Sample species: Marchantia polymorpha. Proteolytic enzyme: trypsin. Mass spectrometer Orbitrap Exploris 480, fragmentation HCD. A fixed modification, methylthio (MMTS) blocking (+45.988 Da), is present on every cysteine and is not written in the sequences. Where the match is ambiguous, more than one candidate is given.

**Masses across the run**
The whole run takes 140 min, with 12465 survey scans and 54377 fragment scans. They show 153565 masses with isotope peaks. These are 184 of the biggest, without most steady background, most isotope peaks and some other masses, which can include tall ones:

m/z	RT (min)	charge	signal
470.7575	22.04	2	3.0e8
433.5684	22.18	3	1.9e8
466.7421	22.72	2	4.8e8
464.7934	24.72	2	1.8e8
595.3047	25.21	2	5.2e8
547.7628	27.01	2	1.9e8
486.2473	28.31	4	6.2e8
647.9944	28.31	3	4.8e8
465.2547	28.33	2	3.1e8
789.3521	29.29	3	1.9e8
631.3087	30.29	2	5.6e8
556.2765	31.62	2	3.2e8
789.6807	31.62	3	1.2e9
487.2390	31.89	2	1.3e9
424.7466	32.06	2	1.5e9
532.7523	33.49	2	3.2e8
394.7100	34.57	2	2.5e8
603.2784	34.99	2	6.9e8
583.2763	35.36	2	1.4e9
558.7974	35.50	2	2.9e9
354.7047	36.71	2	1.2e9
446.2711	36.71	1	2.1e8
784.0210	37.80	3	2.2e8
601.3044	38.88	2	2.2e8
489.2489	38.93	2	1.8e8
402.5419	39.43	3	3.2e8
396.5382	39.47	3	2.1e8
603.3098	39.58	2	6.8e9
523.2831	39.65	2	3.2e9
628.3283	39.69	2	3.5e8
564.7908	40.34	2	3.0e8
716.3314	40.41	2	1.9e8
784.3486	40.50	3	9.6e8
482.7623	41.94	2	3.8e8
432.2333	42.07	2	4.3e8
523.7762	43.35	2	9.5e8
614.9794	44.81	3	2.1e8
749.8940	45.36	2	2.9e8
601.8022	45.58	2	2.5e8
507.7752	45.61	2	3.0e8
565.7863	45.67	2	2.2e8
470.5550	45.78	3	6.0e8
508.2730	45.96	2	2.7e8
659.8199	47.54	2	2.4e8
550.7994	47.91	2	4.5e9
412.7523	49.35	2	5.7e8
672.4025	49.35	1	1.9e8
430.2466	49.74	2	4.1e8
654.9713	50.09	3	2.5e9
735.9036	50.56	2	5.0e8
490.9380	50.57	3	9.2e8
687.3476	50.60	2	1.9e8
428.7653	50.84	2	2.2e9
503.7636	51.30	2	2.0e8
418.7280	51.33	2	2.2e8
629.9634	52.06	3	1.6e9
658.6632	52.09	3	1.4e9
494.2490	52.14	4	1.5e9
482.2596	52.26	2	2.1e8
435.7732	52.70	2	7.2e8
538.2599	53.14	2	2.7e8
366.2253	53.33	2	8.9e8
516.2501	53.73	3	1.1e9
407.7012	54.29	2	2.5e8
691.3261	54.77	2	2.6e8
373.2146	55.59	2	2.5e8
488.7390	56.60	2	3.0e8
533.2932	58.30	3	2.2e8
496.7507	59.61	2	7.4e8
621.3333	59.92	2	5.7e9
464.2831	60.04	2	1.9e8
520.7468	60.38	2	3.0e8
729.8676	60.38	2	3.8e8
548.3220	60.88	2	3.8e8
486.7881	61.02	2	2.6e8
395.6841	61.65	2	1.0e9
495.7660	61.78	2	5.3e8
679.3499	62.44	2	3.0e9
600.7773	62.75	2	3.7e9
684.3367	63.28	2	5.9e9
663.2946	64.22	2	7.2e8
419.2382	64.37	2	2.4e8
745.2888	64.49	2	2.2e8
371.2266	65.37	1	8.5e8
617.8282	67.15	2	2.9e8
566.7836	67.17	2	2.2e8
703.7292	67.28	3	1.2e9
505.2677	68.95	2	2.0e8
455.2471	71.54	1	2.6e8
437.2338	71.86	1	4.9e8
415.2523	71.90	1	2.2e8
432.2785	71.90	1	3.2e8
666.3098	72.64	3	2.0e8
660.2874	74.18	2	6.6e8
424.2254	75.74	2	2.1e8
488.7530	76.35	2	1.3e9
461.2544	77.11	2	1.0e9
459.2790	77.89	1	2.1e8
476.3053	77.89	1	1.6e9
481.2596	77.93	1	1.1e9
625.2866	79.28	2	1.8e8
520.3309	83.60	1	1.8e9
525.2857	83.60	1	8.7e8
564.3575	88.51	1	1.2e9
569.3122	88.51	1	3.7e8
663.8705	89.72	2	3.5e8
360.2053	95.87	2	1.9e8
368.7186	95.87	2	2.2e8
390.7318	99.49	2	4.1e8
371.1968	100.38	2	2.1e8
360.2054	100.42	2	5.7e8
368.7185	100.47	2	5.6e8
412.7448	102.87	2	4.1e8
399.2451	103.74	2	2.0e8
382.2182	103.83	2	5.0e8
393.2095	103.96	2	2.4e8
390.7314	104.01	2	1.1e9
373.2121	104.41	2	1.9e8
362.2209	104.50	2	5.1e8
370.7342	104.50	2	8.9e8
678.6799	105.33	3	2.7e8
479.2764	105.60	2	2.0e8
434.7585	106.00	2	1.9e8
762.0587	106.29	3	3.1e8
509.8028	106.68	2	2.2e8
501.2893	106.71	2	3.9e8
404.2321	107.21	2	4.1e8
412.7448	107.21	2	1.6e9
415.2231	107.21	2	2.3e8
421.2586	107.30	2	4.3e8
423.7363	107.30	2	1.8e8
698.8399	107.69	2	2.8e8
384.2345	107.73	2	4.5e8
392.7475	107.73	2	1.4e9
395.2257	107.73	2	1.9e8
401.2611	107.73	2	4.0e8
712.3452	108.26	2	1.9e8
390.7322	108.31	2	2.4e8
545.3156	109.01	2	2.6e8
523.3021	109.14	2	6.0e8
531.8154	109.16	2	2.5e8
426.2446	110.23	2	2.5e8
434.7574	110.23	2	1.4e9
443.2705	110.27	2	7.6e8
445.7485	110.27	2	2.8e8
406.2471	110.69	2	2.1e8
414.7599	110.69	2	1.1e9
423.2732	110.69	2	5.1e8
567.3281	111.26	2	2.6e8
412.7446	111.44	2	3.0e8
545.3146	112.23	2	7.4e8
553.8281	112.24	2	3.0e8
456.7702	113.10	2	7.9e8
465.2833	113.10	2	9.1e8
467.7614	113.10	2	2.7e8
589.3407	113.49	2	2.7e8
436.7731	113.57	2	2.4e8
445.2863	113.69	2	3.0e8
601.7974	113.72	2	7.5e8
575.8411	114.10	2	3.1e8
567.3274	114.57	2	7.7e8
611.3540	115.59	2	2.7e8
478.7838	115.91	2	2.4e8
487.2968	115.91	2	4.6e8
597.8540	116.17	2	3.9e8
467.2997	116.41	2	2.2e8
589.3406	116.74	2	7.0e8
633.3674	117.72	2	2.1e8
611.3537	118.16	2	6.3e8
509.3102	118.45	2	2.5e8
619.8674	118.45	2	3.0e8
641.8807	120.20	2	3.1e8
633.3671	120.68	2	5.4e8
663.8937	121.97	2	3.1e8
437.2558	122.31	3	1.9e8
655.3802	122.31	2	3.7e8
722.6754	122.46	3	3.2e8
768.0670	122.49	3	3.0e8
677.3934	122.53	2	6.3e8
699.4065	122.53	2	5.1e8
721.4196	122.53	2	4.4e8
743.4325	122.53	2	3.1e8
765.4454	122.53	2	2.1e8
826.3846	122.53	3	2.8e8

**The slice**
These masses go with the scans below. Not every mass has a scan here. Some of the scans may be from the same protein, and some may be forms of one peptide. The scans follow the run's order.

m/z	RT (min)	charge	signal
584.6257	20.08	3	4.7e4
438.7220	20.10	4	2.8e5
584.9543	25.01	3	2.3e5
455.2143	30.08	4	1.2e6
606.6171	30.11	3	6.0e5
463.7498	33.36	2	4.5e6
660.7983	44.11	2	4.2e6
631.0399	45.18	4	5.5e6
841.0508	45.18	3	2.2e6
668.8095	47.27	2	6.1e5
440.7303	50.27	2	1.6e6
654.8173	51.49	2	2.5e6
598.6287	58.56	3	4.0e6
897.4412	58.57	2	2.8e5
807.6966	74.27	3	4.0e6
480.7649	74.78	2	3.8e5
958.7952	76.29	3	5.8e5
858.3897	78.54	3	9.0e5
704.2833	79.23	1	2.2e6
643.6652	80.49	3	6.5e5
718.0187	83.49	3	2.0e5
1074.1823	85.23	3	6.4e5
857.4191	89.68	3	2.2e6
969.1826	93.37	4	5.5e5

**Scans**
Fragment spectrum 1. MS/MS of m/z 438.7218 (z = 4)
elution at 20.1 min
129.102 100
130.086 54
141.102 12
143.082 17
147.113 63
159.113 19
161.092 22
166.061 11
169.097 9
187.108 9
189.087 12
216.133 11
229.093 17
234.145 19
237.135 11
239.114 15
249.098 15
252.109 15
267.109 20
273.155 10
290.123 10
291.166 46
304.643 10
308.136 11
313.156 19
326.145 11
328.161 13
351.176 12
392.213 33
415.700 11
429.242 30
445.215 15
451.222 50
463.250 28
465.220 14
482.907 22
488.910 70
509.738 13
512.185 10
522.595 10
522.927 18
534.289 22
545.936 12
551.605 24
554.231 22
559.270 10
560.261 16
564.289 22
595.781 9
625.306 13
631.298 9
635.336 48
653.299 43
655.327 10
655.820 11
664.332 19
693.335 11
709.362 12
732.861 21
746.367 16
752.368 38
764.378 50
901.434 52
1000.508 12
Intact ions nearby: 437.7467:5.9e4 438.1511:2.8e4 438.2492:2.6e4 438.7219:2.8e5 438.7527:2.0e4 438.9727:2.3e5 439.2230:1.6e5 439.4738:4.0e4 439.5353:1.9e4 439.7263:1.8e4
Annotated peaks:
y1 +K: 147.113
y2 +S: 234.145
y3 +G: 291.166
y4 +T: 392.213
y5 +A: 463.250
y6 +A: 534.289
y7 +T: 635.336
y8 +E: 764.378
y9 +H: 901.434
y9 2+: 451.222
y10 +V: 1000.508
y13 2+ +NNV: 664.332
y14 2+ +H: 732.861
y14 3+: 488.910
y15 3+ +T: 522.595
y16 3+ +S: 551.605
b2 +VS: 187.108
b6: 653.299
b7 +V: 752.368
b10 2+ +VHE: 559.270
y1-H2O: 129.102
y1-NH3: 130.086
y2-H2O: 216.133
y3-H2O: 273.155
y8-H2O: 746.367
y13-H2O 2+: 655.327
y13-NH3 2+: 655.820
b2-H2O: 169.097
a2: 159.113
a6: 625.306
int AA: 143.082
int ST-CO: 161.092
int ST: 189.087
int NN: 229.093
int VH: 237.135
int TH: 239.114
int HE-H2O: 249.098
int HN: 252.109
int HE: 267.109
int STH-H2O: 308.136
int STH: 326.145
int NNV: 328.161
int HNNV: 465.220
y15 3+ isotope: 522.927
First choice: VSTHNNVVHETAATGSK
Chance of being right: 0.99
Alternative assignments: none close
Source protein: Translation initiation factor eIF2B subunit gamma (AXG93_3833s1210, A0A176VLP8)

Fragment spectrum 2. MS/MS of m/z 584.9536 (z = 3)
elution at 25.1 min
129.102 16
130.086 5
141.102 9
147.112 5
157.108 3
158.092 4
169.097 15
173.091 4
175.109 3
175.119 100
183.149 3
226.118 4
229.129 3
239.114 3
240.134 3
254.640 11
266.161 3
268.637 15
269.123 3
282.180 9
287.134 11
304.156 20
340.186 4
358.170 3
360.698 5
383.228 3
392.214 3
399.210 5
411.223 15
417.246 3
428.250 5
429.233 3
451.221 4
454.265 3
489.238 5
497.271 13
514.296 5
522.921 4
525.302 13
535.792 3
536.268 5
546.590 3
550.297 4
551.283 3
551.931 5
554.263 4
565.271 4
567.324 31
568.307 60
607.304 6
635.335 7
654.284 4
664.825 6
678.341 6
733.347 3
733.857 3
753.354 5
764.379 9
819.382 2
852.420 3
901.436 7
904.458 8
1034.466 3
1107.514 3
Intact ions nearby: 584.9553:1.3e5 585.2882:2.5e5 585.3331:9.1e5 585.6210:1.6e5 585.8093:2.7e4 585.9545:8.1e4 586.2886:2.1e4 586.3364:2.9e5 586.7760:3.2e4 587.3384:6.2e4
Compared with scan 1, this peptide measures about 0.98 Da heavier. Recurring here: scan 1's y1, y4, y7, y8, y9 and y9 2+. Moved by the same mass, divided by the ion's charge: scan 1's b6 to 654.284, b7 to 753.354, y13 2+ to 664.825, y14 2+ to 733.347, y14 3+ to 489.238.
Annotated peaks:
y1 +K: 147.112
y4 +TGS: 392.214
y7 +TAA: 635.335
y8 +E: 764.379
y9 +H: 901.436
y9 2+: 451.221
y11 2+ +VV: 550.297
y12 2+ +N: 607.304
y13 2+ +N[+0.9840]: 664.825
y14 2+ +H: 733.347
y14 3+: 489.238
y15 3+ +T: 522.921
y16 3+ +S: 551.931
b6: 654.284
b7 +V: 753.354
b8 +V: 852.420
y1-H2O: 129.102
y1-NH3: 130.086
b2-H2O: 169.097
First choice: VSTHN[+0.9840]NVVHETAATGSK
Chance of being right: 0.60
Alternative assignments: VSTHNN[+0.9840]VVHETAATGSK, 0.35
Source protein: Translation initiation factor eIF2B subunit gamma (AXG93_3833s1210, A0A176VLP8)

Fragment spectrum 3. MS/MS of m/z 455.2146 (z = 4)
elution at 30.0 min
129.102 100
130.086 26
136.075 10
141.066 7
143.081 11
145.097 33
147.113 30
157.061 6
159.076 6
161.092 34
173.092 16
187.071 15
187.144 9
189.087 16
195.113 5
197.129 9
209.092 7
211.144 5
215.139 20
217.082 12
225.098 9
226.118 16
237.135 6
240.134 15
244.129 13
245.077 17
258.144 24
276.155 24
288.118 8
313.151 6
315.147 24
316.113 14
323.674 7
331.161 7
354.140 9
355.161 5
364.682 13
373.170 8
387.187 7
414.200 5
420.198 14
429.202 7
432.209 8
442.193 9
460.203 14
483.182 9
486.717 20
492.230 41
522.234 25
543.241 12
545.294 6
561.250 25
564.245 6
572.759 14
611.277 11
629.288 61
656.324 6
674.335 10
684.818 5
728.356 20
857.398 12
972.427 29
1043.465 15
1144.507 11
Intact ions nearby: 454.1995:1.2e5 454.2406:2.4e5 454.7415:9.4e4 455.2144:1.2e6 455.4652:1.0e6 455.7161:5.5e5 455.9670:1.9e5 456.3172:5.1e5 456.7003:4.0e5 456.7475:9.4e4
Annotated peaks:
y1 +K: 147.113
y2 +E: 276.155
y4 +SE: 492.230
y5 +H: 629.288
y5 2+: 315.147
y6 +V: 728.356
y6 2+: 364.682
y7 +E: 857.398
y7 2+: 429.202
y8 +D: 972.427
y8 2+: 486.717
y9 +A: 1043.465
y9 2+: 522.234
y10 +T: 1144.507
y10 2+: 572.759
b2 +TS: 189.087
b4 +DK: 432.209
b5 +E: 561.250
b6 +L: 674.335
y1-H2O: 129.102
y1-NH3: 130.086
y2-H2O: 258.144
y3-H2O: 387.187
y5-H2O: 611.277
y7-H2O 2+: 420.198
y10-NH3 2+: 564.245
y12-H2O 2+: 684.818
b4-H2O: 414.200
b5-H2O: 543.241
b6-H2O: 656.324
a2: 161.092
int TA-CO: 145.097
int AD-CO: 159.076
int TA: 173.092
int AD: 187.071
int LT-CO: 187.144
int LT-H2O: 197.129
int LT: 215.139
int SE: 217.082
int HS: 225.098
int VH: 237.135
int DK: 244.129
int DE: 245.077
int TAD: 288.118
int SDK-H2O: 313.151
int ADE: 316.113
int SDK: 331.161
int HSE: 354.140
int DKE-H2O: 355.161
int DKE: 373.170
int SDKE: 460.203
int HSEE: 483.182
First choice: TSDKELTADEVHSEEK
Chance of being right: 0.99
Alternative assignments: none close
Source protein: Uncharacterized protein (MARPO_0081s0068, A0A2R6WKH0)

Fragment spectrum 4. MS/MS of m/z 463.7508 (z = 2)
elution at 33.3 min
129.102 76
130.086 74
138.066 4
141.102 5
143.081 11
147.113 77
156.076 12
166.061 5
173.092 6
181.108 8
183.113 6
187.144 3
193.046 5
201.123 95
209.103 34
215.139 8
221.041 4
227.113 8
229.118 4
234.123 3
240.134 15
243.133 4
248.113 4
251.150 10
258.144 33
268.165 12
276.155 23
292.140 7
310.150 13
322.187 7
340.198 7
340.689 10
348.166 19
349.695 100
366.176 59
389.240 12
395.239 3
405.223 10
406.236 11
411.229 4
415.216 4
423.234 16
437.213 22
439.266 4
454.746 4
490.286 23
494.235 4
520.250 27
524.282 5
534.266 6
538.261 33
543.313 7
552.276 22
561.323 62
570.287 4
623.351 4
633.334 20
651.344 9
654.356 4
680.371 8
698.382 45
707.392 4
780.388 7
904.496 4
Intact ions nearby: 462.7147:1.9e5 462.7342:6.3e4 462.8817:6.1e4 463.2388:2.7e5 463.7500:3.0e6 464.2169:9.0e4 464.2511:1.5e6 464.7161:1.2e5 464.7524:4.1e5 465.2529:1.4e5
Annotated peaks:
y1 +K: 147.113
y2 +E: 276.155
y3 +L: 389.240
y4 +T: 490.286
y5 +A: 561.323
y6 +H: 698.382
y6 2+: 349.695
y7 2+ +L: 406.236
b2 +DL: 229.118
b3 +H: 366.176
b4 +A: 437.213
b5 +T: 538.261
b6 +L: 651.344
b7 +E: 780.388
y1-H2O: 129.102
y1-NH3: 130.086
y2-H2O: 258.144
y5-H2O: 543.313
y6-H2O: 680.371
y6-H2O 2+: 340.689
b3-H2O: 348.166
b5-H2O: 520.250
b6-H2O: 633.334
a2: 201.123
a6: 623.351
precursor-H2O 2+: 454.746
int AT: 173.092
int HA-CO: 181.108
int TL-CO: 187.144
int HA: 209.103
int TL: 215.139
int LE: 243.133
int LH: 251.150
int HAT-H2O: 292.140
int HAT: 310.150
int LHA: 322.187
int ATLE: 415.216
int LHAT: 423.234
First choice: DLHATLEK
Chance of being right: 0.99
Alternative assignments: none close
Source protein: Uncharacterized protein (MARPO_0081s0068, A0A2R6WKH0)

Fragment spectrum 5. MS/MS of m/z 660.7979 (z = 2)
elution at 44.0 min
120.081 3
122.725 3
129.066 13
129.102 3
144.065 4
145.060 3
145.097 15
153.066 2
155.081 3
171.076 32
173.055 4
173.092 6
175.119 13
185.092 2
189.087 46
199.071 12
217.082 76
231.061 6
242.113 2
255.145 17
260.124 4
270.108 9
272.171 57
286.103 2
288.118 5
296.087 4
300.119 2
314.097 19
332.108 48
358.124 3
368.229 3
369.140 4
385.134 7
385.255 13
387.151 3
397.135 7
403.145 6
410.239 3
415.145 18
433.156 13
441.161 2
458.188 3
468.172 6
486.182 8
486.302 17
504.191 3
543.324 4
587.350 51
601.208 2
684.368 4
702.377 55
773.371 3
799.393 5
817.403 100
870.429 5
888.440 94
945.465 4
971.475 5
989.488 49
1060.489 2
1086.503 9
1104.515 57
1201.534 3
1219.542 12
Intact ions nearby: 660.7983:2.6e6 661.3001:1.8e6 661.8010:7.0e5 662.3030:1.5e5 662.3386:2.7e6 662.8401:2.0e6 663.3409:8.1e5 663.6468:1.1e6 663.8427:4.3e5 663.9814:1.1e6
Annotated peaks:
y1 +R: 175.119
y2 +P: 272.171
y3 +L: 385.255
y4 +T: 486.302
y5 +T: 587.350
y6 +D: 702.377
y7 +D: 817.403
y8 +A: 888.440
y9 +T: 989.488
y10 +D: 1104.515
y11 +D: 1219.542
b2 +TD: 217.082
b3 +D: 332.108
b4 +T: 433.156
b5 +A: 504.191
y2-NH3: 255.145
y3-NH3: 368.229
y6-H2O: 684.368
y7-H2O: 799.393
y8-H2O: 870.429
y9-H2O: 971.475
y10-H2O: 1086.503
y11-H2O: 1201.534
b2-H2O: 199.071
b3-H2O: 314.097
b4-H2O: 415.145
b5-H2O: 486.182
b6-H2O: 601.208
a2: 189.087
int TA-CO: 145.097
int TA-H2O: 155.081
int TA: 173.092
int DD: 231.061
int DTA-H2O: 270.108
int DTA: 288.118
int DDTA: 403.145
First choice: TDDTADDTTLPR
Chance of being right: 0.99
Alternative assignments: none close
Source protein: Uncharacterized protein (MARPO_0081s0068, A0A2R6WKH0)

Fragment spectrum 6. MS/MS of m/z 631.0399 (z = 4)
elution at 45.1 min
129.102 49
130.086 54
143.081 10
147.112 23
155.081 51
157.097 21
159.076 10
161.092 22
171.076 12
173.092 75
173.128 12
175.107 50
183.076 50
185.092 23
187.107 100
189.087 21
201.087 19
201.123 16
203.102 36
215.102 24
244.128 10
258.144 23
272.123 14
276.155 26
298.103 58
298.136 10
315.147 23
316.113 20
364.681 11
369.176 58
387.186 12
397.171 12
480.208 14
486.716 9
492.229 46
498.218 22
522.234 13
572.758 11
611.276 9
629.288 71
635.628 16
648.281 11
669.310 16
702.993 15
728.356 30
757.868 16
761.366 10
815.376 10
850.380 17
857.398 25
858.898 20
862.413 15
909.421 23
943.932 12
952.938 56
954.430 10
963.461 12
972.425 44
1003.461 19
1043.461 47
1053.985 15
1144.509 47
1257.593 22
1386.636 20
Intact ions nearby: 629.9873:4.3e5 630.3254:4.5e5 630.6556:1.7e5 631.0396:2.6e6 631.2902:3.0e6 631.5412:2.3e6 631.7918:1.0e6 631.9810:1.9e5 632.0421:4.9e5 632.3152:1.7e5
Compared with scan 3, the neutral mass is about 703.30 Da heavier. Recurring here: that scan's y6 2+, y7, y8, y8 2+, y9, y9 2+, y10 and y10 2+.
Annotated peaks:
y1 +K: 147.112
y2 +E: 276.155
y3 2+ +E: 203.102
y4 +S: 492.229
y5 +H: 629.288
y5 2+: 315.147
y6 +V: 728.356
y6 2+: 364.681
y7 +E: 857.398
y8 +D: 972.425
y8 2+: 486.716
y9 +A: 1043.461
y9 2+: 522.234
y10 +T: 1144.509
y10 2+: 572.758
y11 +L: 1257.593
y12 +E: 1386.636
y13 2+ +K: 757.868
y14 2+ +D: 815.376
y15 2+ +S: 858.898
y16 2+ +T: 909.421
y17 2+ +S: 952.938
y17 3+: 635.628
y18 2+ +T: 1003.461
y18 3+: 669.310
y19 2+ +T: 1053.985
y19 3+: 702.993
b2 +EA: 201.087
b3 +D: 316.113
y1-H2O: 129.102
y1-NH3: 130.086
y2-H2O: 258.144
y3-H2O: 387.186
y5-H2O: 611.276
y15-NH3 2+: 850.380
y17-H2O 2+: 943.932
b2-H2O: 183.076
b3-H2O: 298.103
b4-H2O: 397.171
b5-H2O: 498.218
a2: 173.092
int TS-CO: 161.092
int TS-H2O: 171.076
int VT-CO: 173.128
int DV-CO: 187.107
int TS: 189.087
int VT: 201.123
int DV: 215.102
int DK: 244.128
First choice: EADVTTSTSDKELTADEVHSEEK
Chance of being right: 0.99
Alternative assignments: none close
Source protein: Uncharacterized protein (MARPO_0081s0068, A0A2R6WKH0)

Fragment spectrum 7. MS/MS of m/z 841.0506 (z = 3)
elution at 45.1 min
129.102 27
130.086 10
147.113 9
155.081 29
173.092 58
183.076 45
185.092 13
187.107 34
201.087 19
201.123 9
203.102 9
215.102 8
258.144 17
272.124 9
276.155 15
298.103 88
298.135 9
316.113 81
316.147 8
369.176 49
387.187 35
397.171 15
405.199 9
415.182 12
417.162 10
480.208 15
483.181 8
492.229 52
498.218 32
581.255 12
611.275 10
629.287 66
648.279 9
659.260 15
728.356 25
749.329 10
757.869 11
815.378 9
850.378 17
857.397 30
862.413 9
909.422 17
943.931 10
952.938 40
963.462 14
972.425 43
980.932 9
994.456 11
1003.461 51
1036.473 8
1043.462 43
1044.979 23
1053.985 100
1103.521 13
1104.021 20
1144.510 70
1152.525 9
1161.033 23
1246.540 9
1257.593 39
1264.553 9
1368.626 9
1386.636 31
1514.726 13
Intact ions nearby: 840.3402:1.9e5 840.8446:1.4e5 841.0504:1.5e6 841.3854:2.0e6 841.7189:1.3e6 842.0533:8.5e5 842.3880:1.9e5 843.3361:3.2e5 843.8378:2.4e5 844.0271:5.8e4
Same neutral mass as scan 6, in a different charge state and at about the same time. Recurring here: that scan's y11, y12, y13 2+, y14 2+, y16 2+, y17 2+, y18 2+ and y19 2+.
Annotated peaks:
y1 +K: 147.113
y2 +E: 276.155
y3 +E: 405.199
y3 2+: 203.102
y4 +S: 492.229
y5 +H: 629.287
y6 +V: 728.356
y7 +E: 857.397
y8 +D: 972.425
y9 +A: 1043.462
y10 +T: 1144.510
y11 +L: 1257.593
y12 +E: 1386.636
y13 +K: 1514.726
y13 2+: 757.869
y14 2+ +D: 815.378
y16 2+ +TS: 909.422
y17 2+ +S: 952.938
y18 2+ +T: 1003.461
y19 2+ +T: 1053.985
y20 2+ +V: 1103.521
y21 2+ +D: 1161.033
b2 +EA: 201.087
b3 +D: 316.113
b4 +V: 415.182
b12: 1264.553
y1-H2O: 129.102
y1-NH3: 130.086
y2-H2O: 258.144
y3-H2O: 387.187
y5-H2O: 611.275
y12-H2O: 1368.626
y15-NH3 2+: 850.378
y17-H2O 2+: 943.931
y18-H2O 2+: 994.456
y19-H2O 2+: 1044.979
y21-NH3 2+: 1152.525
b2-H2O: 183.076
b3-H2O: 298.103
b4-H2O: 397.171
b5-H2O: 498.218
b12-H2O: 1246.540
a2: 173.092
int DV-CO: 187.107
int VT: 201.123
int DV: 215.102
int DVT: 316.147
int TADE: 417.162
int HSEE: 483.181
y20 2+ isotope: 1104.021
First choice: EADVTTSTSDKELTADEVHSEEK
Chance of being right: 0.99
Alternative assignments: none close
Source protein: Uncharacterized protein (MARPO_0081s0068, A0A2R6WKH0)

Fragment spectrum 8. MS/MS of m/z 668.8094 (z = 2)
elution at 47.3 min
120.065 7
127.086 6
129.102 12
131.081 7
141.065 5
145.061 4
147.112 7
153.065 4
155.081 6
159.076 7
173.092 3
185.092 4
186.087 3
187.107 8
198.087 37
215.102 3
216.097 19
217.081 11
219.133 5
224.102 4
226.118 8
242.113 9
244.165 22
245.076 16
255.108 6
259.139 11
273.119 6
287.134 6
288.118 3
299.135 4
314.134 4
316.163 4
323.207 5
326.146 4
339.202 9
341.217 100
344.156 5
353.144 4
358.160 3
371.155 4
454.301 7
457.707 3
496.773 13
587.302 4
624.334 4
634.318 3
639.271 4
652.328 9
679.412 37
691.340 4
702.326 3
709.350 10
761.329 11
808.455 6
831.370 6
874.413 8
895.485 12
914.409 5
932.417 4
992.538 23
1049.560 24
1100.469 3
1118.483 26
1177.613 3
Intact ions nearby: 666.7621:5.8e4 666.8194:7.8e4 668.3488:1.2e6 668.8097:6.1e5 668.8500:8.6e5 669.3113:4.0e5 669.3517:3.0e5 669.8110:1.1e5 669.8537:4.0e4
Annotated peaks:
y1 +T: 120.065
y2 +V: 219.133
b2 +DE: 245.076
b3 +I: 358.160
b5 +KT: 587.302
b6 +D: 702.326
b7 +E: 831.370
b8 +T: 932.417
b10 +AD: 1118.483
b8-H2O: 914.409
b8-H2O 2+: 457.707
b10-H2O: 1100.469
a2: 217.081
First choice: DEIKTDETADVT
Chance of being right: 0.99
Alternative assignments: none close
Source protein: Uncharacterized protein (MARPO_0081s0068, A0A2R6WKH0)

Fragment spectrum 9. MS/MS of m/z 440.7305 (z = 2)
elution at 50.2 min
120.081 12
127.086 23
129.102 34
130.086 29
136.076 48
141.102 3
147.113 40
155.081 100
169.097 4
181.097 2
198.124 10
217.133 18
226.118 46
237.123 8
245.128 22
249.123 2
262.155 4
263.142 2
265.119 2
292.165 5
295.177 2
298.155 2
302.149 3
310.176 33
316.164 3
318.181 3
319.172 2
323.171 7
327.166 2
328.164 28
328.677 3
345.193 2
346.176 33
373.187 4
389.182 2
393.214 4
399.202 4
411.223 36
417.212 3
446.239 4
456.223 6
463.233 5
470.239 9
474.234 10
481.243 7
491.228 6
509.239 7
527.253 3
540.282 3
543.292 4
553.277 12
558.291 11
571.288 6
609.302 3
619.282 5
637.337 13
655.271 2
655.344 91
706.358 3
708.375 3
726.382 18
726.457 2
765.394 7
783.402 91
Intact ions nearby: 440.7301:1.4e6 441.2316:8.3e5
Annotated peaks:
y1 +K: 147.113
y2 +Y: 310.176
y3 +T: 411.223
y4 +F: 558.291
y5 +P: 655.344
y6 +A: 726.382
y7 +G: 783.402
b2 +PG: 155.081
b3 +A: 226.118
b4 +P: 323.171
b5 +F: 470.239
b6 +T: 571.288
y1-H2O: 129.102
y1-NH3: 130.086
y2-H2O: 292.165
y3-H2O: 393.214
y4-H2O: 540.282
y5-H2O: 637.337
y5-H2O 2+: 319.172
y6-H2O: 708.375
y7-H2O: 765.394
b6-H2O: 553.277
a2: 127.086
a3: 198.124
a4: 295.177
a6: 543.292
int AP-CO: 141.102
int AP: 169.097
int PF-CO: 217.133
int TY-CO: 237.123
int PF: 245.128
int FT: 249.123
int TY: 265.119
int APF: 316.164
int PFT-H2O: 328.164
int PFT: 346.176
int GAPF: 373.187
int APFT: 417.212
int PFTY: 509.239
imm F: 120.081
imm Y: 136.076
First choice: PGAPFTYK
Chance of being right: 0.99
Alternative assignments: none close
Source protein: FK506-binding protein (AXG93_3719s1300, A0A176VMF6)

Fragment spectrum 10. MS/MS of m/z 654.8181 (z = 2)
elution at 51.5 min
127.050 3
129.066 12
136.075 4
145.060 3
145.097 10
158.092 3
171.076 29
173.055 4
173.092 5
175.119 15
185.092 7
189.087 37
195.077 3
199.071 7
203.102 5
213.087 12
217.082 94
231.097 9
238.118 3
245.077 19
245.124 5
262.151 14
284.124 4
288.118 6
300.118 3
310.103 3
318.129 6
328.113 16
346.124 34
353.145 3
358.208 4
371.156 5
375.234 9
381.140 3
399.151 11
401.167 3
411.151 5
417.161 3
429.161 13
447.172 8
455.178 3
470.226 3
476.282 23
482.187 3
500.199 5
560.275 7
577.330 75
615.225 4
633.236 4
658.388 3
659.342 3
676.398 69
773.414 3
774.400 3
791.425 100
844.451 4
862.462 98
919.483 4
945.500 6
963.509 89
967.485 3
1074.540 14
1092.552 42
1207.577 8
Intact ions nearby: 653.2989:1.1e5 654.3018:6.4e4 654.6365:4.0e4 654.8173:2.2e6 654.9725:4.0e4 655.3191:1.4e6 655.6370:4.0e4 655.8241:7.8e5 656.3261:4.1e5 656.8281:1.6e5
Annotated peaks:
y1 +R: 175.119
y2 +S: 262.151
y3 +L: 375.234
y4 +T: 476.282
y5 +T: 577.330
y6 +V: 676.398
y7 +D: 791.425
y8 +A: 862.462
y9 +T: 963.509
y10 +E: 1092.552
y11 +D: 1207.577
b2 +TD: 217.082
b3 +E: 346.124
b4 +T: 447.172
b6 +AD: 633.236
y1-NH3: 158.092
y2-NH3: 245.124
y3-NH3: 358.208
y6-H2O: 658.388
y7-H2O: 773.414
y7-NH3: 774.400
y8-H2O: 844.451
y9-H2O: 945.500
y10-H2O: 1074.540
b2-H2O: 199.071
b3-H2O: 328.113
b4-H2O: 429.161
b5-H2O: 500.199
b6-H2O: 615.225
a2: 189.087
a3: 318.129
int TA-CO: 145.097
int TA: 173.092
int TT-H2O: 185.092
int TT: 203.102
int ET-H2O: 213.087
int ET: 231.097
int DE: 245.077
int TAD: 288.118
int DETA: 417.161
First choice: TDETADVTTLSR
Chance of being right: 0.99
Alternative assignments: none close
Source protein: Uncharacterized protein (MARPO_0081s0068, A0A2R6WKH0)

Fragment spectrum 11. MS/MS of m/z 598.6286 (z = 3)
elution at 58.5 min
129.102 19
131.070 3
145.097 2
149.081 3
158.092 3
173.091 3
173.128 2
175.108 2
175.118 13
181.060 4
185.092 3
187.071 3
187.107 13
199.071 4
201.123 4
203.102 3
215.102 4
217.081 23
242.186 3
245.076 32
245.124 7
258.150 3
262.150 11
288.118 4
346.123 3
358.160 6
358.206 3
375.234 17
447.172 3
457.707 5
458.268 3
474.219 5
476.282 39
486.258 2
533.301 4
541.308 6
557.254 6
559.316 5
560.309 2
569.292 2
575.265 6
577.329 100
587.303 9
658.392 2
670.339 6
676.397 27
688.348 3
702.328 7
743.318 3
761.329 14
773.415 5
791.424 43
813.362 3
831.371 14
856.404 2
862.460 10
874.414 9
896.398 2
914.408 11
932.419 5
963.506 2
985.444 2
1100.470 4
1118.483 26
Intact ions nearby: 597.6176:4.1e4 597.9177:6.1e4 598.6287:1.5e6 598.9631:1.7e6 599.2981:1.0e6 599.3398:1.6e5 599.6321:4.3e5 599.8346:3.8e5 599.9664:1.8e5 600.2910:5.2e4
Relative to scan 8, the neutral mass is about 457.26 Da heavier. Shared peaks include that scan's b2, b3, b5, b6, b7, b8 and b10. Shifted by that mass: scan 8's y1 to 577.329 (y5 here), y2 to 676.397 (y6 here).
Annotated peaks:
y1 +R: 175.118
y2 +S: 262.150
y3 +L: 375.234
y4 +T: 476.282
y5 +T: 577.329
y6 +V: 676.397
y7 +D: 791.424
y8 +A: 862.460
y9 +T: 963.506
b2 +DE: 245.076
b3 +I: 358.160
b4 +K: 486.258
b5 +T: 587.303
b6 +D: 702.328
b7 +E: 831.371
b8 +T: 932.419
b10 +AD: 1118.483
y1-NH3: 158.092
y2-NH3: 245.124
y3-NH3: 358.206
y4-H2O: 458.268
y5-H2O: 559.316
y6-H2O: 658.392
y7-H2O: 773.415
b5-H2O: 569.292
b7-H2O: 813.362
b8-H2O: 914.408
b8-H2O 2+: 457.707
b9-H2O: 985.444
b10-H2O: 1100.470
a2: 217.081
int TA-CO: 145.097
int TA: 173.091
int VT-CO: 173.128
int TT-CO: 175.108
int TT-H2O: 185.092
int AD: 187.071
int DV-CO: 187.107
int VT: 201.123
int TT: 203.102
int DV: 215.102
int IK: 242.186
int TAD: 288.118
int TDE: 346.123
int TDET: 447.172
int KTDE: 474.219
First choice: DEIKTDETADVTTLSR
Chance of being right: 0.99
Alternative assignments: none close
Source protein: Uncharacterized protein (MARPO_0081s0068, A0A2R6WKH0)

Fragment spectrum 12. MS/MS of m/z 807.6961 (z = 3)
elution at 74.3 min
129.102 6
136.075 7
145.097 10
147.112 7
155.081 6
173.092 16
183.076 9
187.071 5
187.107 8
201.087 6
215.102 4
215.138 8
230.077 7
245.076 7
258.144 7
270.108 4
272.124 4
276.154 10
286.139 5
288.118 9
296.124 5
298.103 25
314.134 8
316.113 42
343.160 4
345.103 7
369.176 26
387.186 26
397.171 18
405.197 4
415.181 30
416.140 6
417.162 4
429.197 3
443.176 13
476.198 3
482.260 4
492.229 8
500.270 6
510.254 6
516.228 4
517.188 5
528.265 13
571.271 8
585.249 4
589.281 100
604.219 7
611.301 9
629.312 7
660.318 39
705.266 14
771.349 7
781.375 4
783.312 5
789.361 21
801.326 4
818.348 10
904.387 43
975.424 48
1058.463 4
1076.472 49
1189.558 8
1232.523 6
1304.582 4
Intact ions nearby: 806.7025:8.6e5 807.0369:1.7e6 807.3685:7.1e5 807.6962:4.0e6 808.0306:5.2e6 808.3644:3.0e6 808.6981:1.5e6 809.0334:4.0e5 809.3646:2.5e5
Annotated peaks:
y1 +K: 147.112
y2 +E: 276.154
y3 +E: 405.197
y4 +S: 492.229
y5 +P: 589.281
y6 +A: 660.318
y7 +E: 789.361
y8 +D: 904.387
y9 +A: 975.424
y10 +T: 1076.472
y11 +L: 1189.558
y12 +D: 1304.582
b2 +EA: 201.087
b3 +D: 316.113
b4 +V: 415.181
b5 +I: 528.265
b6 +T: 629.312
b12: 1232.523
y1-H2O: 129.102
y2-H2O: 258.144
y3-H2O: 387.186
y5-H2O: 571.271
y5-H2O 2+: 286.139
y7-H2O: 771.349
y10-H2O: 1058.463
b2-H2O: 183.076
b3-H2O: 298.103
b4-H2O: 397.171
b5-H2O: 510.254
b6-H2O: 611.301
a2: 173.092
a3: 288.118
a5: 500.270
int AD: 187.071
int DV-CO: 187.107
int DV: 215.102
int IT: 215.138
int DN: 230.077
int DE: 245.076
int PSE-H2O: 296.124
int PSE: 314.134
int NDL: 343.160
int DND: 345.103
int ADND: 416.140
int TADE: 417.162
int PSEE: 443.176
First choice: EADVITSTADNDLTADEAPSEEK
Chance of being right: 0.99
Alternative assignments: none close
Source protein: Uncharacterized protein (MARPO_0081s0068, A0A2R6WKH0)

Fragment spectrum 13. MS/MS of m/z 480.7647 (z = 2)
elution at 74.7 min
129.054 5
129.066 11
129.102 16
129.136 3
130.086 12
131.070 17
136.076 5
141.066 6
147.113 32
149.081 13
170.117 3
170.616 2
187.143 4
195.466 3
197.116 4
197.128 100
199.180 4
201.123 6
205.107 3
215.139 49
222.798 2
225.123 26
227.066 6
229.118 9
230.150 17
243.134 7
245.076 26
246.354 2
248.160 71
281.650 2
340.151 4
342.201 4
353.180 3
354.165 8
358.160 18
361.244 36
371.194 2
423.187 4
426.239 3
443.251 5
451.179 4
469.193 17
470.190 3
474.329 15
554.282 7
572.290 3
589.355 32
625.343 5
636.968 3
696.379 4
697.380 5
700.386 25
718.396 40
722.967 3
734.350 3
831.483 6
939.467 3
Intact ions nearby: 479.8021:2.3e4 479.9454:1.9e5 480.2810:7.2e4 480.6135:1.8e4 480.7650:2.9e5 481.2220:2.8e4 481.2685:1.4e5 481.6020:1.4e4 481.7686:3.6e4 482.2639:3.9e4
Annotated peaks:
y1 +K: 147.113
y2 +T: 248.160
y3 +L: 361.244
y4 +L: 474.329
y5 +D: 589.355
y6 +E: 718.396
y7 +L: 831.483
b2 +EL: 243.134
y1-H2O: 129.102
y1-NH3: 130.086
y2-H2O: 230.150
y6-H2O: 700.386
b2-H2O: 225.123
b3-H2O: 354.165
b4-H2O: 469.193
a2: 215.139
int DL-CO: 201.123
int ED-H2O: 227.066
int DL: 229.118
int ED: 245.076
int LED-H2O: 340.151
int DLL: 342.201
int LED: 358.160
int DLLT: 443.251
First choice: ELEDLLTK
Chance of being right: 0.99
Alternative assignments: none close
Source protein: RRM domain-containing protein (Mp_4g11450, A0AAF6B8T8)

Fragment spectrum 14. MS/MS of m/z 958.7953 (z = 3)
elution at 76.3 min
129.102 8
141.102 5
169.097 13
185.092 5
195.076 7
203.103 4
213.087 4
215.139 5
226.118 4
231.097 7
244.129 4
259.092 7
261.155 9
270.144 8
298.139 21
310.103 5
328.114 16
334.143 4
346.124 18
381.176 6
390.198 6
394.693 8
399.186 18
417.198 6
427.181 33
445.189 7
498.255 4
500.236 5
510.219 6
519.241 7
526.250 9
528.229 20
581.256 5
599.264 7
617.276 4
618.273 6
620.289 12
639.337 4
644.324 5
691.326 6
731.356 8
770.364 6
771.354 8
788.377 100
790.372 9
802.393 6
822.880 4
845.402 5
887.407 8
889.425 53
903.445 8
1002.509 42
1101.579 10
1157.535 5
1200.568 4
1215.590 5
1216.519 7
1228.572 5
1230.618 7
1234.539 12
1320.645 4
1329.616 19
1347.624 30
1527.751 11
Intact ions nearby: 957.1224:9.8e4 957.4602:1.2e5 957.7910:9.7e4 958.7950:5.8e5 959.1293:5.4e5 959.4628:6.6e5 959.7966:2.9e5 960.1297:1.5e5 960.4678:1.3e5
Annotated peaks:
y2 +NK: 261.155
y3 +E: 390.198
y4 +E: 519.241
y5 +T: 620.289
y6 +A: 691.326
y7 +P: 788.377
y7 2+: 394.693
y8 +T: 889.425
y9 +L: 1002.509
y10 +V: 1101.579
y11 +E: 1230.618
y14 +PAE: 1527.751
y23 2+: 1215.590
b2 +ET: 231.097
b3 +D: 346.124
b4 +V: 445.189
b6 +TA: 617.276
b12: 1234.539
b13 +L: 1347.624
b16 2+ +PAE: 822.880
b17 2+ +E: 887.407
y1-H2O: 129.102
y2-NH3: 244.129
y7-H2O: 770.364
y7-NH3: 771.354
b2-H2O: 213.087
b3-H2O: 328.114
b4-H2O: 427.181
b5-H2O: 528.229
b6-H2O: 599.264
b13-H2O: 1329.616
a2: 203.103
a4: 417.198
int PA-CO: 141.102
int PA: 169.097
int LT: 215.139
int EE: 259.092
int TPA: 270.144
int PAE: 298.139
int PATE: 399.186
int PAEEV: 526.250
int PAEEVL: 639.337
First choice: ETDVTASTADKDLPAEEVLTPATEENK
Chance of being right: 0.99
Alternative assignments: none close
Source protein: Uncharacterized protein (MARPO_0081s0068, A0A2R6WKH0)

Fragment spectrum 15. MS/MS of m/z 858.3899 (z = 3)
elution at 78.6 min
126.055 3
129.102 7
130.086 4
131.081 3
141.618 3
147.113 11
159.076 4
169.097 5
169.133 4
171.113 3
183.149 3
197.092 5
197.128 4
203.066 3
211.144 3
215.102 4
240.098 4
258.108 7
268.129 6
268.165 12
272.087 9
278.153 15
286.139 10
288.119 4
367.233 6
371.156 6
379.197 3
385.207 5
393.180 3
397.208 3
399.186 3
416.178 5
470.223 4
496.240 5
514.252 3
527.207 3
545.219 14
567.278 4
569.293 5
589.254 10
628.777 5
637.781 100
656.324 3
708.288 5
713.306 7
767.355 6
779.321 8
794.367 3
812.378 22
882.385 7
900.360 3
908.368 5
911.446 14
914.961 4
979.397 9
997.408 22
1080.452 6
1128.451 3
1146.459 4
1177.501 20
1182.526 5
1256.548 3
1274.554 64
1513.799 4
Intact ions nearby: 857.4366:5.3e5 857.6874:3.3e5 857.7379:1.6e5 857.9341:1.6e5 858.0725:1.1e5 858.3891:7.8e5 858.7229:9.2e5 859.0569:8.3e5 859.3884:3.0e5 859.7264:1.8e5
Annotated peaks:
y1 +K: 147.113
y2 +M: 278.153
y3 +D: 393.180
y3 2+: 197.092
y6 +AED: 708.288
y7 +A: 779.321
y8 +E: 908.368
y9 +A: 979.397
y10 +T: 1080.452
y11 +P: 1177.501
y11 2+: 589.254
y12 +P: 1274.554
y12 2+: 637.781
b2 +SA: 159.076
b3 +E: 288.119
b4 +Q: 416.178
b5 +E: 545.219
b7 +PA: 713.306
b8 +V: 812.378
b9 +V: 911.446
y1-H2O: 129.102
y1-NH3: 130.086
y12-H2O: 1256.548
y12-H2O 2+: 628.777
b5-H2O: 527.207
b8-H2O: 794.367
b12-H2O: 1182.526
a2: 131.081
int PA: 169.097
int VP-CO: 169.133
int AV: 171.113
int VP: 197.128
int SD: 203.066
int EQ-H2O: 240.098
int EQ: 258.108
int PAV: 268.165
int PAVV: 367.233
int EPAV: 397.208
int DSVP: 399.186
int PTAEA: 470.223
int PPTAE: 496.240
int PPTAEA: 567.278
int PAVVSD: 569.293
First choice: SAEQEPAVVSDSVPPTAEAAEDDMK
Chance of being right: 0.99
Alternative assignments: none close
Source protein: Uncharacterized protein (MARPO_0081s0068, A0A2R6WKH0)

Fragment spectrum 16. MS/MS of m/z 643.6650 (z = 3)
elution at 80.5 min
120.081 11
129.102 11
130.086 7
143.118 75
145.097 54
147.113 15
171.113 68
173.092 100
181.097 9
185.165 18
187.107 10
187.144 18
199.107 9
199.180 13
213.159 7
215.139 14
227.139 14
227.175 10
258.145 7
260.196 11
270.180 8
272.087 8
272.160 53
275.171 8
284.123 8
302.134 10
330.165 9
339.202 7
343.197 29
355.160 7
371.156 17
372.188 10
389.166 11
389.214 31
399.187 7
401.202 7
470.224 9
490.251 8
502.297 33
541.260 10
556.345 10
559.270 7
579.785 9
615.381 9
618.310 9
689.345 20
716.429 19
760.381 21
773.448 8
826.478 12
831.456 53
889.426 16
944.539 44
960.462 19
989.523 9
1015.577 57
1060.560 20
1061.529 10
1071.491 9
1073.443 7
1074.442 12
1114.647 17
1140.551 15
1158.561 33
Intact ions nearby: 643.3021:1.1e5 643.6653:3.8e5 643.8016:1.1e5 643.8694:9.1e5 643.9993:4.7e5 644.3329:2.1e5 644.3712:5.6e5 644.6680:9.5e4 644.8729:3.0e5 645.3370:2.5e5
Annotated peaks:
y1 +K: 147.113
y2 +I: 260.196
y4 +DD: 490.251
y5 +Q: 618.310
y6 +A: 689.345
y7 +A: 760.381
y8 +E: 889.426
y9 +A: 960.462
y11 +PT: 1158.561
y11 2+: 579.785
b2 +AV: 171.113
b3 +V: 270.180
b6 +SDS: 559.270
y1-H2O: 129.102
y1-NH3: 130.086
y11-H2O: 1140.551
b4-H2O: 339.202
b6-H2O: 541.260
a2: 143.118
int VSD-H2O: 284.123
int VSD: 302.134
int VSDS: 389.166
int PTAE: 399.187
int VVSD: 401.202
int PTAEA: 470.224
First choice: AVVSDSVLPTAEAAQDDIK
Chance of being right: 0.99
Alternative assignments: none close
Source protein: Uncharacterized protein (MARPO_0081s0068, A0A2R6WKH0)

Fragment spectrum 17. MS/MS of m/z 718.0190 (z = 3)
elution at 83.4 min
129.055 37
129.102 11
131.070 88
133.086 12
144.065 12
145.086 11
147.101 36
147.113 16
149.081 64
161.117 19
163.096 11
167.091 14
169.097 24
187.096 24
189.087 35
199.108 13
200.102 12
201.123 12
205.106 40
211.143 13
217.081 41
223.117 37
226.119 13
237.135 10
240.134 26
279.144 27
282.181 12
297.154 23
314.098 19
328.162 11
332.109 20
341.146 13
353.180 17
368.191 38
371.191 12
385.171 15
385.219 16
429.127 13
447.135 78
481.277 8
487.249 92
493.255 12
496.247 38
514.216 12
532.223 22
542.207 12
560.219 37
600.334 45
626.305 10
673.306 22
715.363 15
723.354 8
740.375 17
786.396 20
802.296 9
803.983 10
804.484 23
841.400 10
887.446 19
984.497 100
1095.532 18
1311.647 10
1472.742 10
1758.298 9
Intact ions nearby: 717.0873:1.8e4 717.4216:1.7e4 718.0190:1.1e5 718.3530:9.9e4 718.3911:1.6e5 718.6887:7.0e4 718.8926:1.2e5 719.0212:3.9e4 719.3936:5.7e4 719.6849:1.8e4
Annotated peaks:
y1 +K: 147.113
y4 +PQD: 487.249
y5 +L: 600.334
y6 +D: 715.363
y7 +A: 786.396
y8 +T: 887.446
y9 +P: 984.497
y12 +AQQ: 1311.647
y14 2+ +PA: 740.375
b2 +DT: 217.081
b3 +D: 332.109
b4 +D: 447.135
b5 +I: 560.219
b6 +L: 673.306
b8 +PA: 841.400
y1-H2O: 129.102
y10-NH3: 1095.532
b3-H2O: 314.098
b4-H2O: 429.127
b5-H2O: 542.207
a2: 189.087
a5: 532.223
int PA: 169.097
int PT: 199.108
int AQ: 200.102
int LP: 211.143
int QP: 226.119
int PAA: 240.134
int LPA: 282.181
int AQQ: 328.162
int PQD: 341.146
int PAAQ: 368.191
int PTAD: 385.171
int PAAQQ: 496.247
First choice: DTDDILPAAQQPTADLPQDK
Chance of being right: 0.99
Alternative assignments: none close
Source protein: Uncharacterized protein (MARPO_0081s0068, A0A2R6WKH0)

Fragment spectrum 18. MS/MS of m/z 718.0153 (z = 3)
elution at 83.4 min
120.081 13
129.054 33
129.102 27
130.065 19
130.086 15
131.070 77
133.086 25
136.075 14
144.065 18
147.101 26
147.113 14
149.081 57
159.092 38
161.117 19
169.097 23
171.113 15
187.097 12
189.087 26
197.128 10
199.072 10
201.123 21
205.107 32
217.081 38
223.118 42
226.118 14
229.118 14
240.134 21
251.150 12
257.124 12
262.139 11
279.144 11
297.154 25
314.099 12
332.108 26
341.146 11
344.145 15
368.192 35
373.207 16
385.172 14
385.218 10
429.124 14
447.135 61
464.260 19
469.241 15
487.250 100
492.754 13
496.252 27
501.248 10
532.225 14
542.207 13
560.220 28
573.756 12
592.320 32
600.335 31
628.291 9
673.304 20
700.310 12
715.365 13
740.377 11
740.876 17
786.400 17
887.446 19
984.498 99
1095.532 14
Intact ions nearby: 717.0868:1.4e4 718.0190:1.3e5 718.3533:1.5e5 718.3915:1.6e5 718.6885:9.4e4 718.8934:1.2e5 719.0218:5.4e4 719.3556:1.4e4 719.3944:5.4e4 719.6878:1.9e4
The same precursor as scan 17 and at about the same time. Recurring here: scan 17's y1, y4, y5, y6, y7, y8, y9 and y14 2+.
Annotated peaks:
y1 +K: 147.113
y2 +D: 262.139
y4 +PQ: 487.250
y5 +L: 600.335
y6 +D: 715.365
y7 +A: 786.400
y8 +T: 887.446
y9 +P: 984.498
y9 2+: 492.754
y14 2+: 740.377
b2 +DT: 217.081
b3 +D: 332.108
b4 +D: 447.135
b5 +I: 560.220
b6 +L: 673.304
y1-H2O: 129.102
y1-NH3: 130.086
y4-H2O: 469.241
y10-NH3: 1095.532
b2-H2O: 199.072
b3-H2O: 314.099
b4-H2O: 429.124
b5-H2O: 542.207
a2: 189.087
a5: 532.225
int PA: 169.097
int DI-CO: 201.123
int QP: 226.118
int DI: 229.118
int PAA: 240.134
int QQ: 257.124
int PQD: 341.146
int DDI: 344.145
int PAAQ: 368.192
int PTAD: 385.172
int PAAQQ: 496.252
y14 2+ isotope: 740.876
First choice: DTDDILPAAQQPTADLPQDK
Chance of being right: 0.99
Alternative assignments: none close
Source protein: Uncharacterized protein (MARPO_0081s0068, A0A2R6WKH0)

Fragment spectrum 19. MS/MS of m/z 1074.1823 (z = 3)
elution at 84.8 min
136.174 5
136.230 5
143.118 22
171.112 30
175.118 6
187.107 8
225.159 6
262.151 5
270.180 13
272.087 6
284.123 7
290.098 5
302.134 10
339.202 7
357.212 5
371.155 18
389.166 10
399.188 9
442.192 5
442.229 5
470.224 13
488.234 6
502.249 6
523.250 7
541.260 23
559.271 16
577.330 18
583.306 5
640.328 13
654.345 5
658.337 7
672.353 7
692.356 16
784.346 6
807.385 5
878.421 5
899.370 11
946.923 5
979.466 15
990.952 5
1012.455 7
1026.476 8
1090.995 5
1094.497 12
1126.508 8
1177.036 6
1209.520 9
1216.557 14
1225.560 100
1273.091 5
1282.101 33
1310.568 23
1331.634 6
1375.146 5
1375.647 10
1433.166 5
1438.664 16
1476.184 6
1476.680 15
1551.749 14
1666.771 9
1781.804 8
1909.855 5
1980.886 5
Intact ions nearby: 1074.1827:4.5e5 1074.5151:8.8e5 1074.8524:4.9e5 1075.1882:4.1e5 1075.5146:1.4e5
Compared with scan 16, this peptide measures about 1291.55 Da heavier. Shared peaks include scan 16's b2, b3 and b6. Shifted by that mass: that scan's y1 to 1438.664 (y13 here), y2 to 1551.749 (y14 here), y4 to 1781.804 (y16 here), y5 to 1909.855 (y17 here), y6 to 1980.886 (y18 here).
Annotated peaks:
y1 +R: 175.118
y2 +S: 262.151
y5 +TTL: 577.330
y6 +D: 692.356
y7 +D: 807.385
y8 +A: 878.421
y9 +T: 979.466
y10 +D: 1094.497
y11 +D: 1209.520
y12 +T: 1310.568
y13 +K: 1438.664
y14 +I: 1551.749
y15 +D: 1666.771
y16 +D: 1781.804
y17 +Q: 1909.855
y18 +A: 1980.886
y18 2+: 990.952
y19 2+ +A: 1026.476
y20 2+ +E: 1090.995
y21 2+ +A: 1126.508
y22 2+ +T: 1177.036
y23 2+ +P: 1225.560
y24 2+ +L: 1282.101
y25 2+ +V: 1331.634
y26 2+ +S: 1375.146
y28 2+ +SD: 1476.184
b2 +AV: 171.112
b3 +V: 270.180
b4 +S: 357.212
b6 +DS: 559.271
b7 +V: 658.337
y17-NH3 2+: 946.923
y23-H2O 2+: 1216.557
y24-H2O 2+: 1273.091
b4-H2O: 339.202
b6-H2O: 541.260
b7-H2O: 640.328
a2: 143.118
int VS: 187.107
int SDS-H2O: 272.087
int VSD-H2O: 284.123
int SDS: 290.098
int VSD: 302.134
int VSDS: 389.166
int PTAE: 399.188
int PTAEA: 470.224
y26 2+ isotope: 1375.647
y28 2+ isotope: 1476.680
First choice: AVVSDSVLPTAEAAQDDIKTDDTADDTTLSR
Chance of being right: 0.99
Alternative assignments: none close
Source protein: Uncharacterized protein (MARPO_0081s0068, A0A2R6WKH0)

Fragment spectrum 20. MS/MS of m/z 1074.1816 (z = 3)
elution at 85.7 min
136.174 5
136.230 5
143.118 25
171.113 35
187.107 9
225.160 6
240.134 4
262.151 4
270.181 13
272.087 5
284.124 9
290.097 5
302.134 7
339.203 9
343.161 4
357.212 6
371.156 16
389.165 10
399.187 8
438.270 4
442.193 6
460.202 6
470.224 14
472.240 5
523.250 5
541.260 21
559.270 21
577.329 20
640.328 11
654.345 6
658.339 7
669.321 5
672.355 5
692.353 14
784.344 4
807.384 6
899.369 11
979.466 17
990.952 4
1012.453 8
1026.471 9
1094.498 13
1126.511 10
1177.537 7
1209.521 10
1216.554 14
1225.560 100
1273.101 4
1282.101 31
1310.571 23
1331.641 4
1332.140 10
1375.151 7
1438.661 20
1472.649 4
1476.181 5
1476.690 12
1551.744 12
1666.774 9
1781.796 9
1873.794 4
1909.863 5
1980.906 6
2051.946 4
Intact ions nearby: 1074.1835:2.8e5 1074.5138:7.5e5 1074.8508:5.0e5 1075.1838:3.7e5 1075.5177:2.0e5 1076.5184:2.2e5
Same precursor as scan 19. The peaks in common include scan 19's y18 2+, y19 2+, y21 2+, y23 2+, y24 2+, y25 2+, y26 2+ and y28 2+.
Annotated peaks:
y2 +SR: 262.151
y5 +TTL: 577.329
y6 +D: 692.353
y7 +D: 807.384
y9 +TA: 979.466
y10 +D: 1094.498
y11 +D: 1209.521
y12 +T: 1310.571
y13 +K: 1438.661
y14 +I: 1551.744
y15 +D: 1666.774
y16 +D: 1781.796
y17 +Q: 1909.863
y18 +A: 1980.906
y18 2+: 990.952
y19 +A: 2051.946
y19 2+: 1026.471
y21 2+ +AE: 1126.511
y23 2+ +PT: 1225.560
y24 2+ +L: 1282.101
y25 2+ +V: 1331.641
y26 2+ +S: 1375.151
y28 2+ +SD: 1476.181
b2 +AV: 171.113
b3 +V: 270.181
b4 +S: 357.212
b5 +D: 472.240
b6 +S: 559.270
b7 +V: 658.339
y23-H2O 2+: 1216.554
y24-H2O 2+: 1273.101
b4-H2O: 339.203
b6-H2O: 541.260
b7-H2O: 640.328
a2: 143.118
int VS: 187.107
int SDS-H2O: 272.087
int VSD-H2O: 284.124
int SDS: 290.097
int VSD: 302.134
int AEAA: 343.161
int VSDS: 389.165
int PTAE: 399.187
int KTDD: 460.202
int PTAEA: 470.224
y25 2+ isotope: 1332.140
y28 2+ isotope: 1476.690
First choice: AVVSDSVLPTAEAAQDDIKTDDTADDTTLSR
Chance of being right: 0.99
Alternative assignments: none close
Source protein: Uncharacterized protein (MARPO_0081s0068, A0A2R6WKH0)

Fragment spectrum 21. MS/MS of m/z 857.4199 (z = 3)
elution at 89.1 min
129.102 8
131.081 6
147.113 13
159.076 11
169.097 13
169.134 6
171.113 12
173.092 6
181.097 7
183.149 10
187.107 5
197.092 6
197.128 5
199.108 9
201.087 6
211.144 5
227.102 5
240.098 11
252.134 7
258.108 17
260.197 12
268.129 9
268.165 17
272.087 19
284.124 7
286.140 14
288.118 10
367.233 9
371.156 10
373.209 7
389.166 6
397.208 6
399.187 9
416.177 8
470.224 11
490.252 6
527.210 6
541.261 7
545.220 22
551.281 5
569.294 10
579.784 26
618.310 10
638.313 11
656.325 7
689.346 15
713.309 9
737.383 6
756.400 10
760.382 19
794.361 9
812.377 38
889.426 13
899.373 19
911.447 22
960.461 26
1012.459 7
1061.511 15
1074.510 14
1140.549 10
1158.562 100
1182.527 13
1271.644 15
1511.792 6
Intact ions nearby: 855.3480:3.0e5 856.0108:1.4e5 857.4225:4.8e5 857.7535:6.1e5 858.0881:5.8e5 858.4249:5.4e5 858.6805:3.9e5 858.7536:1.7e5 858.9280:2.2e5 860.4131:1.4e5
Relative to scan 16, the neutral mass is about 641.26 Da heavier. Shared peaks include scan 16's y4, y5, y6, y7, y8, y9, y11 and y11 2+. Shifted by that mass: that scan's b2 to 812.377 (b8 here), b3 to 911.447 (b9 here).
Annotated peaks:
y1 +K: 147.113
y2 +I: 260.197
y4 +DD: 490.252
y5 +Q: 618.310
y6 +A: 689.346
y7 +A: 760.382
y8 +E: 889.426
y9 +A: 960.461
y10 +T: 1061.511
y11 +P: 1158.562
y11 2+: 579.784
y12 +L: 1271.644
b2 +SA: 159.076
b3 +E: 288.118
b4 +Q: 416.177
b5 +E: 545.220
b7 +PA: 713.309
b8 +V: 812.377
b9 +V: 911.447
y1-H2O: 129.102
y11-H2O: 1140.549
b5-H2O: 527.210
b8-H2O: 794.361
b12-H2O: 1182.527
a2: 131.081
int PA: 169.097
int AV: 171.113
int TA: 173.092
int PT-H2O: 181.097
int LP-CO: 183.149
int VS: 187.107
int PT: 199.108
int AE: 201.087
int LP: 211.144
int EP: 227.102
int EQ-H2O: 240.098
int EQ: 258.108
int PAV: 268.165
int PAVV: 367.233
int VSDS: 389.166
int EPAV: 397.208
int PTAE: 399.187
int PTAEA: 470.224
int PTAEAA: 541.261
int PAVVSD: 569.294
First choice: SAEQEPAVVSDSVLPTAEAAQDDIK
Chance of being right: 0.99
Alternative assignments: none close
Source protein: Uncharacterized protein (MARPO_0081s0068, A0A2R6WKH0)

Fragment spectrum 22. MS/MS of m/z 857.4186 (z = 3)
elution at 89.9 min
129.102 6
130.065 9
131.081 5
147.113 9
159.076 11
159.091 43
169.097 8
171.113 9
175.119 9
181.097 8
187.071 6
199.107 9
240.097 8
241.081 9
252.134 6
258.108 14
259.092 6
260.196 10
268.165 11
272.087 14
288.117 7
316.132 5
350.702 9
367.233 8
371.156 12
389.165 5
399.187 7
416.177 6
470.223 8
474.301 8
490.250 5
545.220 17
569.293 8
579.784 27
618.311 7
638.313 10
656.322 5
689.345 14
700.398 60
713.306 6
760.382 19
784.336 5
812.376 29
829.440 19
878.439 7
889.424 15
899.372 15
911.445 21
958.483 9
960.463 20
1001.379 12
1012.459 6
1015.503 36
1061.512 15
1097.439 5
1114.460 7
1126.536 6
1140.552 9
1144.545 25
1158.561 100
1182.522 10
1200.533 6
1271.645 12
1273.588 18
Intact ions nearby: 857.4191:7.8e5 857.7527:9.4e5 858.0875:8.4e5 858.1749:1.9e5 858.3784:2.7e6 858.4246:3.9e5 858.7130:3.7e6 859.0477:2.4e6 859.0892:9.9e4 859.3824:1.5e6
Same precursor as scan 21. The peaks in common include scan 21's y6, y7, y8, y9, y10, y11, y11 2+ and y12.
Annotated peaks:
y1 +K: 147.113
y2 +I: 260.196
y4 +DD: 490.250
y5 +Q: 618.311
y6 +A: 689.345
y7 +A: 760.382
y8 +E: 889.424
y9 +A: 960.463
y10 +T: 1061.512
y11 +P: 1158.561
y11 2+: 579.784
y12 +L: 1271.645
b2 +SA: 159.076
b3 +E: 288.117
b4 +Q: 416.177
b5 +E: 545.220
b7 +PA: 713.306
b8 +V: 812.376
b9 +V: 911.445
b12 +SDS: 1200.533
y1-H2O: 129.102
y11-H2O: 1140.552
b12-H2O: 1182.522
a2: 131.081
int PA: 169.097
int AV: 171.113
int PT-H2O: 181.097
int PT: 199.107
int EQ-H2O: 240.097
int EQ: 258.108
int PAV: 268.165
int PAVV: 367.233
int VSDS: 389.165
int PTAE: 399.187
int PTAEA: 470.223
int PAVVSD: 569.293
First choice: SAEQEPAVVSDSVLPTAEAAQDDIK
Chance of being right: 0.99
Alternative assignments: none close
Source protein: Uncharacterized protein (MARPO_0081s0068, A0A2R6WKH0)
Apparently also in the isolation window: LNNDDQDADLWEEGEEPETVVR, 3+, precursor 858.38. Ions: y1 175.119, y4 474.301, y6 700.398, y7 829.440, y8 958.483, b9 1001.379, y9 1015.503, b10 1114.460, y10 1144.545, y11 1273.588

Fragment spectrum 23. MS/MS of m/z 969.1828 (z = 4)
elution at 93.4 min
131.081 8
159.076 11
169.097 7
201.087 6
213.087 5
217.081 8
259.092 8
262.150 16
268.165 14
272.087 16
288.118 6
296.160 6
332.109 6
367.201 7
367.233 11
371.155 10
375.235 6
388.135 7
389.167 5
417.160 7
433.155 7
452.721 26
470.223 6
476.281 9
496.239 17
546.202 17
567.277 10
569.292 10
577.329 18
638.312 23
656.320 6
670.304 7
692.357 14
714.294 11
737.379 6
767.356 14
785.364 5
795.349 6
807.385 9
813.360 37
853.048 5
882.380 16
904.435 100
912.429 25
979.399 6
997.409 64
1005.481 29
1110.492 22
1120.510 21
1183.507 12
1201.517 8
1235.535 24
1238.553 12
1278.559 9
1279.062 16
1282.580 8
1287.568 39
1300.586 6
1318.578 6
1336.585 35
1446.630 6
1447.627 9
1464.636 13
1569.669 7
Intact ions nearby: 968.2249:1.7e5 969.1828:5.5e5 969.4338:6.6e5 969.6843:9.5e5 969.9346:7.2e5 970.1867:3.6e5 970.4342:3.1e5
Annotated peaks: -
First choice: no confident match

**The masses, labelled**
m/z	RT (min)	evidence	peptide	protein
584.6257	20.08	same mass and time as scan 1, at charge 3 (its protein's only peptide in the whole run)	VSTHNNVVHETAATGSK	Translation initiation factor eIF2B subunit gamma (A0A176VLP8) (rests on one peptide)
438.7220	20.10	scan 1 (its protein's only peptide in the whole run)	VSTHNNVVHETAATGSK	Translation initiation factor eIF2B subunit gamma (A0A176VLP8) (rests on one peptide)
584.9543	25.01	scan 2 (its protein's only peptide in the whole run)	VSTHN[+0.9840]NVVHETAATGSK (site uncertain)	Translation initiation factor eIF2B subunit gamma (A0A176VLP8) (rests on one peptide)
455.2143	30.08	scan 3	TSDKELTADEVHSEEK	Uncharacterized protein (A0A2R6WKH0)
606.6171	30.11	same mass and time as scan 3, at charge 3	TSDKELTADEVHSEEK	Uncharacterized protein (A0A2R6WKH0)
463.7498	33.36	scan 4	DLHATLEK	Uncharacterized protein (A0A2R6WKH0)
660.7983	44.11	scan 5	TDDTADDTTLPR	Uncharacterized protein (A0A2R6WKH0)
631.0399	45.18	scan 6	EADVTTSTSDKELTADEVHSEEK	Uncharacterized protein (A0A2R6WKH0)
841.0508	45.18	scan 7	EADVTTSTSDKELTADEVHSEEK	Uncharacterized protein (A0A2R6WKH0)
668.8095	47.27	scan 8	DEIKTDETADVT	Uncharacterized protein (A0A2R6WKH0)
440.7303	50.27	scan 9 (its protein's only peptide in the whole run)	PGAPFTYK	FK506-binding protein (A0A176VMF6) (rests on one peptide)
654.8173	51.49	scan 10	TDETADVTTLSR	Uncharacterized protein (A0A2R6WKH0)
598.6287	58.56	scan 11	DEIKTDETADVTTLSR	Uncharacterized protein (A0A2R6WKH0)
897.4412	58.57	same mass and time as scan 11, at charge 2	DEIKTDETADVTTLSR	Uncharacterized protein (A0A2R6WKH0)
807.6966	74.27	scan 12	EADVITSTADNDLTADEAPSEEK	Uncharacterized protein (A0A2R6WKH0)
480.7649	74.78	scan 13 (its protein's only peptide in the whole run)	ELEDLLTK	RRM domain-containing protein (A0AAF6B8T8) (rests on one peptide)
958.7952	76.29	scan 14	ETDVTASTADKDLPAEEVLTPATEENK	Uncharacterized protein (A0A2R6WKH0)
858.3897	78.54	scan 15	SAEQEPAVVSDSVPPTAEAAEDDMK	Uncharacterized protein (A0A2R6WKH0)
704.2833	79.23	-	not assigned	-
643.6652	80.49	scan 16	AVVSDSVLPTAEAAQDDIK	Uncharacterized protein (A0A2R6WKH0)
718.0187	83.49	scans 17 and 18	DTDDILPAAQQPTADLPQDK	Uncharacterized protein (A0A2R6WKH0)
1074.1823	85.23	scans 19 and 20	AVVSDSVLPTAEAAQDDIKTDDTADDTTLSR	Uncharacterized protein (A0A2R6WKH0)
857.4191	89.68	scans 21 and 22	SAEQEPAVVSDSVLPTAEAAQDDIK	Uncharacterized protein (A0A2R6WKH0)
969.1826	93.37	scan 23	not assigned	-

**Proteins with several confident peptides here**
- Scans 3, 4, 5, 6, 7, 8, 10, 11, 12, 14, 15, 16, 17, 18, 19, 20, 21 and 22: 14 peptides of Uncharacterized protein (MARPO_0081s0068, A0A2R6WKH0). These scans cover residues 8800-8826, 8904-8940, 9029-9051, 9582-9618, 9707-9729, 9780-9807 and 9829-9844 of its 9934 residues.